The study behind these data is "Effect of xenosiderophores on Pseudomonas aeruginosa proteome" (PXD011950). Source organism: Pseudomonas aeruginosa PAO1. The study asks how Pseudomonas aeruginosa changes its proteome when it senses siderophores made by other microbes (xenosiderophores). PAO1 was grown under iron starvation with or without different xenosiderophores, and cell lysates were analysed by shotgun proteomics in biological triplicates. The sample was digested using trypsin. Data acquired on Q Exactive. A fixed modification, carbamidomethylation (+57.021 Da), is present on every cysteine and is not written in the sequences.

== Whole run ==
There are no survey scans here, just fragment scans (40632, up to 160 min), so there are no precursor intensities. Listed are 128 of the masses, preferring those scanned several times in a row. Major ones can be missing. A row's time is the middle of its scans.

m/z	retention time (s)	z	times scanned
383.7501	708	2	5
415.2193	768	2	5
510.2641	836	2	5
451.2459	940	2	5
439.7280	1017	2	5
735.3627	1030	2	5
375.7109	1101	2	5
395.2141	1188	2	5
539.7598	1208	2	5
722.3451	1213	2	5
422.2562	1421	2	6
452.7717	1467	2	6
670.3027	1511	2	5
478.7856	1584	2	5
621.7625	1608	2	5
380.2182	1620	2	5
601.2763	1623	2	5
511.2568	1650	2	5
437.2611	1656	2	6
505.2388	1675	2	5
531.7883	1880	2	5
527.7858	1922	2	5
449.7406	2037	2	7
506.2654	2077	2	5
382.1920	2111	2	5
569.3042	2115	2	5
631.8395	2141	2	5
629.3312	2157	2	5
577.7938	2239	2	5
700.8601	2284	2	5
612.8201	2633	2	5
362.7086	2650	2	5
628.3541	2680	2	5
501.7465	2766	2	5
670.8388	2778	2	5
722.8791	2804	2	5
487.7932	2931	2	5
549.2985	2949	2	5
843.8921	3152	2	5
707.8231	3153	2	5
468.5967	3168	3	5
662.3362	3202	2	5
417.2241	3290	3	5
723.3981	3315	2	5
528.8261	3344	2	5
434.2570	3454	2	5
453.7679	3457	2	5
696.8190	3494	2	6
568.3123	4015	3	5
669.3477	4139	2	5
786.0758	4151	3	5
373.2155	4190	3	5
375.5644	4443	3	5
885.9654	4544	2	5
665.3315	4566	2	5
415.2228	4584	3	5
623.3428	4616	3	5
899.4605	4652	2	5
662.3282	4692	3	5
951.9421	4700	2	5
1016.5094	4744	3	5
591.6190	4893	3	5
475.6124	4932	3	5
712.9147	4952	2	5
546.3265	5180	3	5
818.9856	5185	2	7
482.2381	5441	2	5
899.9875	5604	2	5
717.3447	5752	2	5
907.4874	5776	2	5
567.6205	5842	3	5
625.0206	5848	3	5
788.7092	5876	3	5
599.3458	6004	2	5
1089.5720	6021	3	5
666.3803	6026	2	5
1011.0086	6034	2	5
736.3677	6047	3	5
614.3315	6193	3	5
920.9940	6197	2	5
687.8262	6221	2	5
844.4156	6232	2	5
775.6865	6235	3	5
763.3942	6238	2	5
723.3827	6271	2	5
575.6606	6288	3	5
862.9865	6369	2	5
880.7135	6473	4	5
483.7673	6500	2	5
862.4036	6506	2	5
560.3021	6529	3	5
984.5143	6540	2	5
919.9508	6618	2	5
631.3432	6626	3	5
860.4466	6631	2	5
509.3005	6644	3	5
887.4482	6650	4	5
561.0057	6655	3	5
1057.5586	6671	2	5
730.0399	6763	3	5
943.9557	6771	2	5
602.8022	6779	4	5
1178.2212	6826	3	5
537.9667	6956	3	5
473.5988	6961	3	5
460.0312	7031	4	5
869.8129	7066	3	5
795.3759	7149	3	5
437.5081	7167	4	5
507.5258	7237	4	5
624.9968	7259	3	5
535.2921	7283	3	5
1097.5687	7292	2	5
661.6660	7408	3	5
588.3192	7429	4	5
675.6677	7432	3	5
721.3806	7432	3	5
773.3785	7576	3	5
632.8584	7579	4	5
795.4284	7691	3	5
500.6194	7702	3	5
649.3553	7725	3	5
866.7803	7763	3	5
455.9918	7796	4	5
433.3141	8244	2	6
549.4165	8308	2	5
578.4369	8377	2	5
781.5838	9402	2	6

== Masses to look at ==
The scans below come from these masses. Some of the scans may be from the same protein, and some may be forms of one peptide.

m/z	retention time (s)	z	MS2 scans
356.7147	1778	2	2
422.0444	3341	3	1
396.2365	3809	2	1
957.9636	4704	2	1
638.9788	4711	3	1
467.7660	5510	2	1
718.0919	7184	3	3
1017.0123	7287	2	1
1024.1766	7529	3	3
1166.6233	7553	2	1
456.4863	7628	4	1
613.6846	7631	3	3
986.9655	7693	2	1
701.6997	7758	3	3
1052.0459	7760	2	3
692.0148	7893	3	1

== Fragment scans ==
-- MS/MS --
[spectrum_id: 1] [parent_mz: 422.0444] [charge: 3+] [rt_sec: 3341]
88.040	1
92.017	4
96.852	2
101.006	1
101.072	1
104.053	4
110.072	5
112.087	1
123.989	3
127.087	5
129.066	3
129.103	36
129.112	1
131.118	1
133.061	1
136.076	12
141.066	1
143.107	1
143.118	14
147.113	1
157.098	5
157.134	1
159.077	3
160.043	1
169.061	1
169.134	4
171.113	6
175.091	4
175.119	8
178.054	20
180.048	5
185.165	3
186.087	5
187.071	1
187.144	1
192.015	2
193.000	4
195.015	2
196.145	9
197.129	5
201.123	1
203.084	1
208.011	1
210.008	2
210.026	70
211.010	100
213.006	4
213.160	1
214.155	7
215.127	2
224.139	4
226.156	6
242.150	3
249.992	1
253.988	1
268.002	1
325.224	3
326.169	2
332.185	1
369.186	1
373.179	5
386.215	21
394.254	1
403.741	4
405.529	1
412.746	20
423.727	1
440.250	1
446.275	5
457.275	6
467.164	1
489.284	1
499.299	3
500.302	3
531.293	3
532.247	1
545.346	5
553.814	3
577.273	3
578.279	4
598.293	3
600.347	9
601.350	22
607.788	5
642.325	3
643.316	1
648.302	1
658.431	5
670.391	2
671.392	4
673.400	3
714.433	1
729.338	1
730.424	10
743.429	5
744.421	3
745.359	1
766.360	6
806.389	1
Assignment: no confident match

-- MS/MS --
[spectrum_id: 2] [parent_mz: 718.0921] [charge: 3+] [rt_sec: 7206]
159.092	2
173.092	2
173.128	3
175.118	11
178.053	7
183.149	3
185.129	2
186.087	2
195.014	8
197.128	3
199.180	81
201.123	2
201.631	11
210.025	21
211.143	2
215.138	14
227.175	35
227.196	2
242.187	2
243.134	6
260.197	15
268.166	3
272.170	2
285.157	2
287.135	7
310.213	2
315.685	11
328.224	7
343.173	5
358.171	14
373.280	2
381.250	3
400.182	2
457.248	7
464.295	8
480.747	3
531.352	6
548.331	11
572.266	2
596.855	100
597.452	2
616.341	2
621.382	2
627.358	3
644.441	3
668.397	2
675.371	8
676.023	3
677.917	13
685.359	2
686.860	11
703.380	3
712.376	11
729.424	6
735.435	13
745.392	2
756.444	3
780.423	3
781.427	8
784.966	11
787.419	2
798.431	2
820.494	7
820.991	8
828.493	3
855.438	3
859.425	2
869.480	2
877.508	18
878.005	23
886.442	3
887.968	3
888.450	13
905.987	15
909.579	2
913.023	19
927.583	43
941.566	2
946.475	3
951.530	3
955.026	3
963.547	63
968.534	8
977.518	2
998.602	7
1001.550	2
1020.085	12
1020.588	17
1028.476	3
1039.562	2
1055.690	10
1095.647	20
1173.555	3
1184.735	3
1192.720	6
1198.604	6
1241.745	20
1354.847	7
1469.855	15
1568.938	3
Assignment: ILTANAVDLGEKPSVLSAILK
ID confidence: high
Not ruled out: n/a
Source protein: Acyl-coenzyme A dehydrogenase (PA2815, Q9I028)
Assigned peaks: 173.092: int TA, 173.128: int LS-CO, 185.129: int AI, 186.087: int AN, 197.128: int LT-H2O, 199.180: a2, 201.123: int LS, 215.138: int LT, 227.175: b2, 242.187: y2-H2O, 260.197: y2, 285.157: int NAV, 287.135: int TAN, 310.213: b3-H2O, 328.224: b3, 358.171: int TANA, 373.280: y3, 381.250: b4-H2O, 400.182: int NAVD, 464.295: y9++, 531.352: y5, 621.382: y12++, 644.441: y6, 677.917: y13++, 735.435: y14++, 780.423: b8-H2O, 784.966: y15++, 798.431: b8, 820.494: y16++, 820.991: y16++ iso1, 877.508: y17++, 878.005: y17++ iso1, 909.579: y9-H2O, 913.023: y18++, 927.583: y9, 951.530: b10-NH3, 955.026: y19-NH3++, 963.547: y19++, 968.534: b10, 1020.085: y20++, 1020.588: y20++ iso1, 1055.690: y10, 1184.735: y11, 1241.745: y12, 1354.847: y13, 1469.855: y14, 1568.938: y15

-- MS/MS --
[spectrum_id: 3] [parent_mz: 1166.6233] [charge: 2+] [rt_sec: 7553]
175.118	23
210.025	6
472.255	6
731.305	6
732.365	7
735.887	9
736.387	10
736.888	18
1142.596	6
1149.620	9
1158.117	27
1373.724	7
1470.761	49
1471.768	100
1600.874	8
Assignment: unassigned

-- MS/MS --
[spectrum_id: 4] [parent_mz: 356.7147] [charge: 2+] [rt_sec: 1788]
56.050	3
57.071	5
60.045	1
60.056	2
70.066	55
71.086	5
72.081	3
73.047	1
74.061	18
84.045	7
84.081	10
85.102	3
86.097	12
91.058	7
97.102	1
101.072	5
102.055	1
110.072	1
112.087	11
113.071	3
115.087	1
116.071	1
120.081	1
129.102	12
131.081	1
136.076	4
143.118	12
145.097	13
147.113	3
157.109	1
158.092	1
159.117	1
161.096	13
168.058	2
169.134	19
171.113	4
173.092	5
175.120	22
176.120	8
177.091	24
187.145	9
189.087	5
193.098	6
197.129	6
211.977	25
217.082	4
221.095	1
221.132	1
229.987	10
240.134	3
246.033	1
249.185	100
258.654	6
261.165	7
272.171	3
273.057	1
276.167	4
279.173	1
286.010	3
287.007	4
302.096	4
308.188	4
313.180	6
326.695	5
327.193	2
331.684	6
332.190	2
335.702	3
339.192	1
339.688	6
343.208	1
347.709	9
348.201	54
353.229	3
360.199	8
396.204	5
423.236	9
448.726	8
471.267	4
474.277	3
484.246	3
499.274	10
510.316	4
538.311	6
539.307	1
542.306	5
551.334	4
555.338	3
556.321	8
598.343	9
Assignment: RVGGAPR
ID confidence: very low
Not ruled out: n/a
Source protein: Aminotransferase class I/II-fold pyridoxal phosphate-dependent enzyme (GNQ48_25610, A0A509J6B2), if the peptide is right
Assigned peaks: 70.066: imm P, 72.081: imm V, 112.087: imm R-NH3, 157.109: y1-H2O, 158.092: y1-NH3, 175.120: y1, 221.132: b5++, 272.171: y2, 343.208: y3, 347.709: prec-H2O++, 348.201: prec-NH3++, 510.316: a6, 538.311: b6, 556.321: y6

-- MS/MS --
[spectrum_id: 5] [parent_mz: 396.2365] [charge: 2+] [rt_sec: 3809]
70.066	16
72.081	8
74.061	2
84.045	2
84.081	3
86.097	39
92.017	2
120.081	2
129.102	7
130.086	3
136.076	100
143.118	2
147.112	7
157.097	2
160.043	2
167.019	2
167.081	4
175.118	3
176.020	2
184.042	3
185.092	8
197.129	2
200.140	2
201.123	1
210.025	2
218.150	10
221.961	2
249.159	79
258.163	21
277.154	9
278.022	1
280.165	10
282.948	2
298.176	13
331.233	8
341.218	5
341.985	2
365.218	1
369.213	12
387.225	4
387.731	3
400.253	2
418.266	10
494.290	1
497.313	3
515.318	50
Assignment: YLPSLAK
ID confidence: high
Not ruled out: n/a
Source protein: Acyl-coenzyme A dehydrogenase (PA2815, Q9I028)
Assigned peaks: 70.066: imm P, 84.081: imm K-NH3, 86.097: imm L/I, 129.102: y1-H2O, 130.086: y1-NH3, 136.076: imm Y, 147.112: y1, 157.097: int PS-CO, 167.081: int PS-H2O, 185.092: int PS, 200.140: y2-H2O, 201.123: y2-NH3, 218.150: y2, 249.159: a2, 258.163: y5++, 277.154: b2, 280.165: int LPS-H2O, 298.176: int LPS, 331.233: y3, 369.213: int PSLA, 400.253: y4-H2O, 418.266: y4, 497.313: y5-H2O, 515.318: y5

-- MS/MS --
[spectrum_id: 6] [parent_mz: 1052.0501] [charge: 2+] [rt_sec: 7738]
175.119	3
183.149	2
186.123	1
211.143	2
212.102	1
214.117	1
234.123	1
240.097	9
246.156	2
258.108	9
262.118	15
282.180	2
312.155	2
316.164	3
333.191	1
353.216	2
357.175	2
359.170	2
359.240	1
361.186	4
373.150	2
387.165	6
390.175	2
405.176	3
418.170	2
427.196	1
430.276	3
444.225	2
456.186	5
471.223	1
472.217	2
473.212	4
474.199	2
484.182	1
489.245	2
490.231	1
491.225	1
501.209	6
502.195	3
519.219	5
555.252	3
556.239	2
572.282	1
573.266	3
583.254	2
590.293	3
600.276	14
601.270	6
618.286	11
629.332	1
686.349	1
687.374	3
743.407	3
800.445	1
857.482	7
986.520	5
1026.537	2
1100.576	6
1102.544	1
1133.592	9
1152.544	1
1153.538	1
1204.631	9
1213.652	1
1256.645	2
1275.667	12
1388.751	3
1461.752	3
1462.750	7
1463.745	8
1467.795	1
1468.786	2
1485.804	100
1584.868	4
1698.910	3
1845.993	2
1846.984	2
Assignment: EQFNVPIAAFEGIQEALAR
ID confidence: high
Not ruled out: n/a
Source protein: Acyl-coenzyme A dehydrogenase (PA2815, Q9I028)
Assigned peaks: 175.119: y1, 183.149: int PI-CO, 186.123: int NV-CO, 211.143: int PI, 214.117: int NV, 234.123: int FN-CO, 240.097: b2-H2O, 246.156: y2, 258.108: b2, 262.118: int FN, 282.180: int PIA, 353.216: int PIAA, 359.240: y3, 361.186: int FNV, 387.165: b3-H2O, 390.175: int QFN, 405.176: b3, 430.276: y4, 489.245: int QFNV, 491.225: a4, 501.209: b4-H2O, 502.195: b4-NH3, 519.219: b4, 590.293: a5, 600.276: b5-H2O, 618.286: b5, 629.332: y12-H2O++, 687.374: y6, 743.407: y14++, 857.482: y8, 986.520: y9, 1133.592: y10, 1204.631: y11, 1275.667: y12, 1388.751: y13, 1467.795: y14-H2O, 1468.786: y14-NH3, 1485.804: y14, 1584.868: y15, 1698.910: y16, 1845.993: y17, 1846.984: y17 iso1

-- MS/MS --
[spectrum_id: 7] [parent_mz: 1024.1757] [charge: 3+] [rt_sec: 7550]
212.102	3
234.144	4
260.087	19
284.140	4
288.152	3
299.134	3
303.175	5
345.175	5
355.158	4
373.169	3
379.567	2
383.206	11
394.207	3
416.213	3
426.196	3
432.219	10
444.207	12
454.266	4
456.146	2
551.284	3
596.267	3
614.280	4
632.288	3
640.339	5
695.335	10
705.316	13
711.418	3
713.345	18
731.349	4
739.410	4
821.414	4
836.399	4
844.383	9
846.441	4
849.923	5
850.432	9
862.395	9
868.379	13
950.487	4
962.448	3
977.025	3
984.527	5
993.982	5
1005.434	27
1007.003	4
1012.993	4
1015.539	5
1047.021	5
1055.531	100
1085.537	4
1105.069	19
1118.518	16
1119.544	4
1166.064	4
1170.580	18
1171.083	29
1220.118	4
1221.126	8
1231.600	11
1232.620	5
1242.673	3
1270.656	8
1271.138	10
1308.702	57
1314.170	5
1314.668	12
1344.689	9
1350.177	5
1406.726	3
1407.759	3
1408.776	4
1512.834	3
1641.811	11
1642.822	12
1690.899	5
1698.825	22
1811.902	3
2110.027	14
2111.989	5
Assignment: SGDLASTVMVPNSLGPAELLLHYGTDEQR
ID confidence: high
Not ruled out: n/a
Source protein: Acyl-coenzyme A dehydrogenase (PA2815, Q9I028)
Assigned peaks: 212.102: int PN, 260.087: b3, 288.152: int STV, 299.134: int PNS, 303.175: y2, 345.175: a4, 355.158: b4-H2O, 373.169: b4, 416.213: a5, 426.196: b5-H2O, 432.219: y3, 444.207: b5, 614.280: b7-H2O, 632.288: b7, 705.316: y6, 713.345: b8-H2O, 731.349: b8, 821.414: y14++, 844.383: b9-H2O, 849.923: y15++, 850.432: y15++ iso1, 862.395: b9, 868.379: y7, 1005.434: y8, 1007.003: y18++, 1047.021: y19-NH3++, 1055.531: y19++, 1105.069: y20++, 1118.518: y9, 1170.580: y21++, 1171.083: y21++ iso1, 1220.118: y22++, 1231.600: y10, 1270.656: y23++, 1314.170: y24++, 1314.668: y24++ iso1, 1344.689: y11, 1641.811: y14, 1642.822: y14 iso1, 1698.825: y15, 1811.902: y16, 2110.027: y19

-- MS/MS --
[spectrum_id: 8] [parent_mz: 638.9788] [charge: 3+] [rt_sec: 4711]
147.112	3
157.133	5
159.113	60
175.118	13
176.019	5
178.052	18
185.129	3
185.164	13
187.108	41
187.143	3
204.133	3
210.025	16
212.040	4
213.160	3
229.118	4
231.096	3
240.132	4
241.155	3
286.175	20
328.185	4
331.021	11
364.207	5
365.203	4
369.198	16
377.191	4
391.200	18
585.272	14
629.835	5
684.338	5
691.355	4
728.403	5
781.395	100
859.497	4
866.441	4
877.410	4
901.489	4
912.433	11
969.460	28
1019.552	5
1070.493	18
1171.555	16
Assignment: SVVLDTETTGMPVTDGHR
ID confidence: high
Not ruled out: n/a
Source protein: DNA polymerase III subunit epsilon (dnaQ, G3XD54)
Assigned peaks: 159.113: a2, 175.118: y1, 185.164: int VL-CO, 187.108: b2, 213.160: int VL, 229.118: int LD, 231.096: int TE, 286.175: b3, 328.185: int VLD, 369.198: y3, 391.200: y7++, 585.272: y5, 684.338: y6, 781.395: y7, 912.433: y8, 969.460: y9, 1070.493: y10, 1171.555: y11

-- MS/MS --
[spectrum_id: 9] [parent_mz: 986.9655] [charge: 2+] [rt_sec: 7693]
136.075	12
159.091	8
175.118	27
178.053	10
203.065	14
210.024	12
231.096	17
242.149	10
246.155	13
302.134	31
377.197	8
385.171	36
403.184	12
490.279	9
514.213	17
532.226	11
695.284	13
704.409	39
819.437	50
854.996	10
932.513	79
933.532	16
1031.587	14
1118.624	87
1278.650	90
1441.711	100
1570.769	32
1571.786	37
Assignment: SDVTEYCSVLDTLLMAR
ID confidence: fairly high
Not ruled out: n/a
Source protein: DNA polymerase III subunit epsilon (dnaQ, G3XD54)
Assigned peaks: 136.075: imm Y, 175.118: y1, 203.065: b2, 231.096: int TE, 246.155: y2, 302.134: b3, 377.197: y3, 385.171: b4-H2O, 403.184: b4, 490.279: y4, 514.213: b5-H2O, 532.226: b5, 695.284: b6, 704.409: y6, 819.437: y7, 932.513: y8, 1031.587: y9, 1118.624: y10, 1278.650: y11, 1441.711: y12, 1570.769: y13

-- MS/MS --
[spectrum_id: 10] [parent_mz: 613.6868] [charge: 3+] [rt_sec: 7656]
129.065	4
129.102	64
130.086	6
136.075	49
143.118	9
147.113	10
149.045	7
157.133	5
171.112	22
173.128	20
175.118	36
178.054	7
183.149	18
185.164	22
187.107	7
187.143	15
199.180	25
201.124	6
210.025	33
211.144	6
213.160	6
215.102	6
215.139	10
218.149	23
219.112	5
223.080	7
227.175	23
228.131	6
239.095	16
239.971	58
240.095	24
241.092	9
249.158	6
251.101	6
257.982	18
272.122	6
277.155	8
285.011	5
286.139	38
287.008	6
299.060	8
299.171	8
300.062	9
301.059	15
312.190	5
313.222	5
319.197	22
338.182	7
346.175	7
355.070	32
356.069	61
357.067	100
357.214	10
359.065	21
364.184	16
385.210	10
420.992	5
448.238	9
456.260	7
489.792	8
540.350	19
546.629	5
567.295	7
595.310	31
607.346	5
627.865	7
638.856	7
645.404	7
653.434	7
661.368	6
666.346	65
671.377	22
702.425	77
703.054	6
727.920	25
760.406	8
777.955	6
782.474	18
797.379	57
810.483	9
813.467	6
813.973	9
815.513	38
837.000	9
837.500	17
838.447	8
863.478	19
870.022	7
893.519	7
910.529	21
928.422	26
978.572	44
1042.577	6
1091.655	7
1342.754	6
Assignment: LGDVLSYLYLGSAALKR
ID confidence: high
Not ruled out: n/a
Source protein: Acyl-coenzyme A dehydrogenase (PA2815, Q9I028)
Assigned peaks: 136.075: imm Y, 143.118: a2, 171.112: b2, 175.118: y1, 272.122: int GDV, 286.139: b3, 313.222: int ALK, 346.175: int LSY-H2O, 357.214: a4, 364.184: int LSY, 385.210: b4, 489.792: y9++, 627.865: y11++, 645.404: y6, 671.377: y12++, 702.425: y7, 727.920: y13++, 815.513: y8, 863.478: y16++, 978.572: y9, 1091.655: y10
Likely interfering peptide: LKLNAIEQMMAFETAK [z=3] - 147.113: y1, 218.149: y2, 319.197: y3, 448.238: y4, 540.350: b5, 595.310: y5, 653.434: b6, 666.346: y6, 782.474: b7, 797.379: y7, 910.529: b8, 928.422: y8

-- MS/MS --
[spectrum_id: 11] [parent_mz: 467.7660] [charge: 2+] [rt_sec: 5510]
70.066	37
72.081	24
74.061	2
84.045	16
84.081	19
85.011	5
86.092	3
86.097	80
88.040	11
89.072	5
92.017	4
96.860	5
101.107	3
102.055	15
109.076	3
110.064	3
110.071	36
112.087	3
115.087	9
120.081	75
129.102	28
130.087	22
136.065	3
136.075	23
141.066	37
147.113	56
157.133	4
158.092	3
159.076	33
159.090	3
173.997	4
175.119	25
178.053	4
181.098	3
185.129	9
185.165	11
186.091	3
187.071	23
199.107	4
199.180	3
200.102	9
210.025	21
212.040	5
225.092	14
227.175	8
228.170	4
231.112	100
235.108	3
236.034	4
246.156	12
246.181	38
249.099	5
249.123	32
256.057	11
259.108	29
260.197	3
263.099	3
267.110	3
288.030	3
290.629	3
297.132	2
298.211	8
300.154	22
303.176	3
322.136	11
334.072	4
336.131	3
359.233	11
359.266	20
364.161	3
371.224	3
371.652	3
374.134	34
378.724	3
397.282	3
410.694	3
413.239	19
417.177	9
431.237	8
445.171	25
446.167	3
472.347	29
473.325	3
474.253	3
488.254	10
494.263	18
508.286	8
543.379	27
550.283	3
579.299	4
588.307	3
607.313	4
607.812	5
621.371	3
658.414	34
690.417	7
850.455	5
Assignment: EFDALLVK
ID confidence: high
Not ruled out: n/a
Source protein: Acyl-coenzyme A dehydrogenase (PA2815, Q9I028)
Assigned peaks: 72.081: imm V, 84.045: imm E-H2O, 84.081: imm K-NH3, 86.097: imm L/I, 88.040: imm D, 101.107: imm K, 102.055: a1, 120.081: imm F, 129.102: y1-H2O, 130.087: y1-NH3, 147.113: y1, 157.133: int AL-CO, 159.076: int DA-CO, 185.129: int AL, 187.071: int DA, 199.180: int LL-CO, 227.175: int LL, 228.170: y2-H2O, 246.181: y2, 249.123: a2, 259.108: b2-H2O, 298.211: int ALL, 300.154: int DAL, 359.266: y3, 374.134: b3-H2O, 397.282: int ALLV, 413.239: int DALL, 445.171: b4-H2O, 472.347: y4, 543.379: y5, 658.414: y6

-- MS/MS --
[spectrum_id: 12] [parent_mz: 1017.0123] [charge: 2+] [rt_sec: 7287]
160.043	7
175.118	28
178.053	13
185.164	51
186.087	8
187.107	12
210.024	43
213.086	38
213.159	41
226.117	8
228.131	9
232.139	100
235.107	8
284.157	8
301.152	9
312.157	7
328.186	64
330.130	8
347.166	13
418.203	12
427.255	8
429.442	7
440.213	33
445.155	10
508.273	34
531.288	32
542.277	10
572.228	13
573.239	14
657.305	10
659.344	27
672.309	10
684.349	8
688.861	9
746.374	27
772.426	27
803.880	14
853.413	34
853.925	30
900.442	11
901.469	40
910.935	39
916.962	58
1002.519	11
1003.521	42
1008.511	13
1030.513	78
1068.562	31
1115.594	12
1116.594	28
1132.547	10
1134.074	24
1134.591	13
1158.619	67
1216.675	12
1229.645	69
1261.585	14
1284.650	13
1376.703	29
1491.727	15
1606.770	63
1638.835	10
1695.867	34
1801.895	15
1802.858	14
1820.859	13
Assignment: VIDVDDFAKEELQLADGR
ID confidence: high
Not ruled out: n/a
Source protein: Acyl-coenzyme A dehydrogenase (PA2815, Q9I028)
Assigned peaks: 175.118: y1, 185.164: a2, 213.159: b2, 232.139: y2, 328.186: b3, 330.130: int DVD, 347.166: y3, 418.203: y4, 427.255: b4, 445.155: int DVDD, 531.288: y5, 542.277: b5, 657.305: b6, 659.344: y6, 688.861: y12++, 746.374: y13++, 772.426: y7, 803.880: y14++, 853.413: y15++, 901.469: y8, 910.935: y16++, 1030.513: y9, 1132.547: b10, 1158.619: y10, 1229.645: y11, 1261.585: b11, 1376.703: y12, 1491.727: y13, 1606.770: y14, 1801.895: b16, 1802.858: y16-H2O, 1820.859: y16

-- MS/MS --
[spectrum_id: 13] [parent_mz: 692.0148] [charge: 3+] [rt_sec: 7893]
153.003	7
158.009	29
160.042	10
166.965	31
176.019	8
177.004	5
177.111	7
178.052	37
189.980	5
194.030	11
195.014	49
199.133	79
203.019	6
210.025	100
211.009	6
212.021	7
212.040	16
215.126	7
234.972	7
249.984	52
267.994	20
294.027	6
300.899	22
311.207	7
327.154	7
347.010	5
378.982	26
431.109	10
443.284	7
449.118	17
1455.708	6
Assignment: not identified

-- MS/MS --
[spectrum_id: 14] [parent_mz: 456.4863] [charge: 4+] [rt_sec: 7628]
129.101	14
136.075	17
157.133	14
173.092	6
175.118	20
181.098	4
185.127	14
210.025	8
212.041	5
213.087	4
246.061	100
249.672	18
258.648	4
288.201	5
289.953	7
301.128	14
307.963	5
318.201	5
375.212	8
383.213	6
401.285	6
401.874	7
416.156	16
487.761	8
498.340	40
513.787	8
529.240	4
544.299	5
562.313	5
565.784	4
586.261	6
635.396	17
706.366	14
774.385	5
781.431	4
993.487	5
Assignment: YHDLGNPDYLHPLLR
ID confidence: high
Not ruled out: n/a
Source protein: Acyl-coenzyme A dehydrogenase (PA2815, Q9I028)
Assigned peaks: 136.075: imm Y, 175.118: y1, 213.087: int PD, 249.672: y4++, 288.201: y2, 301.128: b2, 318.201: y5++, 375.212: y9+++, 401.285: y3, 416.156: b3, 498.340: y4, 513.787: y8++, 529.240: b4, 562.313: y9++, 586.261: b5, 635.396: y5

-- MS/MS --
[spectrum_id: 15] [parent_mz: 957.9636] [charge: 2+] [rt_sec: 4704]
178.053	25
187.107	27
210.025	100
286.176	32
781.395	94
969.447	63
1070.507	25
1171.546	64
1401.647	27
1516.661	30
Same neutral mass as scan 8, in a different charge state and at about the same time. The peaks in common include scan 8's b2, b3, y7, y9, y10 and y11.
Assignment: SVVLDTETTGMPVTDGHR
ID confidence: fairly high
Not ruled out: n/a
Source protein: DNA polymerase III subunit epsilon (dnaQ, G3XD54)
Assigned peaks: 187.107: b2, 286.176: b3, 781.395: y7, 969.447: y9, 1070.507: y10, 1171.546: y11, 1401.647: y13, 1516.661: y14

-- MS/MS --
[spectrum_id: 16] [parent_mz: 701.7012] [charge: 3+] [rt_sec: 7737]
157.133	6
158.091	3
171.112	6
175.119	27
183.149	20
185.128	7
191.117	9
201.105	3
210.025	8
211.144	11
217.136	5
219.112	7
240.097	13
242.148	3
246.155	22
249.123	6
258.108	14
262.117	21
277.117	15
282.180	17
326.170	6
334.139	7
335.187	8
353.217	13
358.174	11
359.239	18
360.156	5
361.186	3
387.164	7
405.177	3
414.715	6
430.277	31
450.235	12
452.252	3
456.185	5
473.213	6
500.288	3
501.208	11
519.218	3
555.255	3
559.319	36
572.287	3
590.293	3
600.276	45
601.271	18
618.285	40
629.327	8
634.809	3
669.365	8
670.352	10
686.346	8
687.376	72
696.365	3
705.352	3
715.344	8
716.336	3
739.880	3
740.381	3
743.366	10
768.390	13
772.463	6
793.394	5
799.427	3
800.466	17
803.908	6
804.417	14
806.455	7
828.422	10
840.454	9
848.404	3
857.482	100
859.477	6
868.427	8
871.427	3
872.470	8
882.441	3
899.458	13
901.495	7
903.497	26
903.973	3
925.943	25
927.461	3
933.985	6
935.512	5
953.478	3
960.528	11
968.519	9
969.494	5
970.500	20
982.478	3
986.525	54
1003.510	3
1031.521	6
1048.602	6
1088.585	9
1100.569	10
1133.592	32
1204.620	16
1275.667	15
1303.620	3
Same neutral mass as scan 6, in a different charge state and at about the same time. Recurring here: scan 6's y3, y4, y6, y8, y9, y10, y11 and y12.
Assignment: EQFNVPIAAFEGIQEALAR
ID confidence: high
Not ruled out: n/a
Source protein: Acyl-coenzyme A dehydrogenase (PA2815, Q9I028)
Assigned peaks: 157.133: int IA-CO, 158.091: y1-NH3, 171.112: int GI, 175.119: y1, 183.149: int PI-CO, 185.128: int IA, 191.117: int AF-CO, 211.144: int PI, 219.112: int AF, 240.097: b2-H2O, 242.148: int IQ, 246.155: y2, 249.123: int FE-CO, 258.108: b2, 262.117: int FN, 277.117: int FE, 282.180: int PIA, 334.139: int FEG, 335.187: y6-H2O++, 353.217: int PIAA, 359.239: y3, 361.186: int FNV, 387.164: b3-H2O, 405.177: b3, 430.277: y4, 500.288: int PIAAF, 501.208: b4-H2O, 519.218: b4, 559.319: y5, 590.293: a5, 600.276: b5-H2O, 618.285: b5, 629.327: y12-H2O++, 669.365: y6-H2O, 670.352: y6-NH3, 687.376: y6, 715.344: b6, 800.466: y7, 828.422: b7, 840.454: y8-NH3, 857.482: y8, 882.441: b8-NH3, 899.458: b8, 953.478: b9-NH3, 968.519: y9-H2O, 969.494: y9-NH3, 970.500: b9, 986.525: y9, 1133.592: y10, 1204.620: y11, 1275.667: y12, 1303.620: b12

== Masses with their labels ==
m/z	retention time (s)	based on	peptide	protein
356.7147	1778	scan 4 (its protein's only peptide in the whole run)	RVGGAPR (only a guess)	Aminotransferase class I/II-fold pyridoxal phosphate-dependent enzyme (A0A509J6B2), if the peptide is right (rests on one peptide)
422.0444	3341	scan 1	unlabelled	-
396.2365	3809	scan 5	YLPSLAK	Acyl-coenzyme A dehydrogenase (Q9I028)
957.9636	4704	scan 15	SVVLDTETTGMPVTDGHR	dnaQ
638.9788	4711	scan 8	SVVLDTETTGMPVTDGHR	dnaQ
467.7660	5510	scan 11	EFDALLVK	Acyl-coenzyme A dehydrogenase (Q9I028)
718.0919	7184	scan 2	ILTANAVDLGEKPSVLSAILK	Acyl-coenzyme A dehydrogenase (Q9I028)
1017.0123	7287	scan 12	VIDVDDFAKEELQLADGR	Acyl-coenzyme A dehydrogenase (Q9I028)
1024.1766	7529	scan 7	SGDLASTVMVPNSLGPAELLLHYGTDEQR	Acyl-coenzyme A dehydrogenase (Q9I028)
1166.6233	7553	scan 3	unlabelled	-
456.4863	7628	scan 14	YHDLGNPDYLHPLLR	Acyl-coenzyme A dehydrogenase (Q9I028)
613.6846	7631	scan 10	LGDVLSYLYLGSAALKR	Acyl-coenzyme A dehydrogenase (Q9I028)
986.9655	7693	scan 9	SDVTEYCSVLDTLLMAR	dnaQ
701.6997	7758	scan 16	EQFNVPIAAFEGIQEALAR	Acyl-coenzyme A dehydrogenase (Q9I028)
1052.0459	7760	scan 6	EQFNVPIAAFEGIQEALAR	Acyl-coenzyme A dehydrogenase (Q9I028)
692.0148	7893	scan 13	unlabelled	-

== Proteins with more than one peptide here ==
- Scans 2, 5, 6, 7, 10, 11, 12, 14 and 16: 8 peptides of Acyl-coenzyme A dehydrogenase (PA2815, Q9I028). These scans cover residues 197-225, 228-234, 404-422, 435-455, 541-548, 618-649 and 796-813 of its 815 residues.
- Scans 8, 9 and 15: 2 peptides of DNA polymerase III subunit epsilon (dnaQ, G3XD54). These scans cover residues 3-20 and 111-127 of its 246 residues.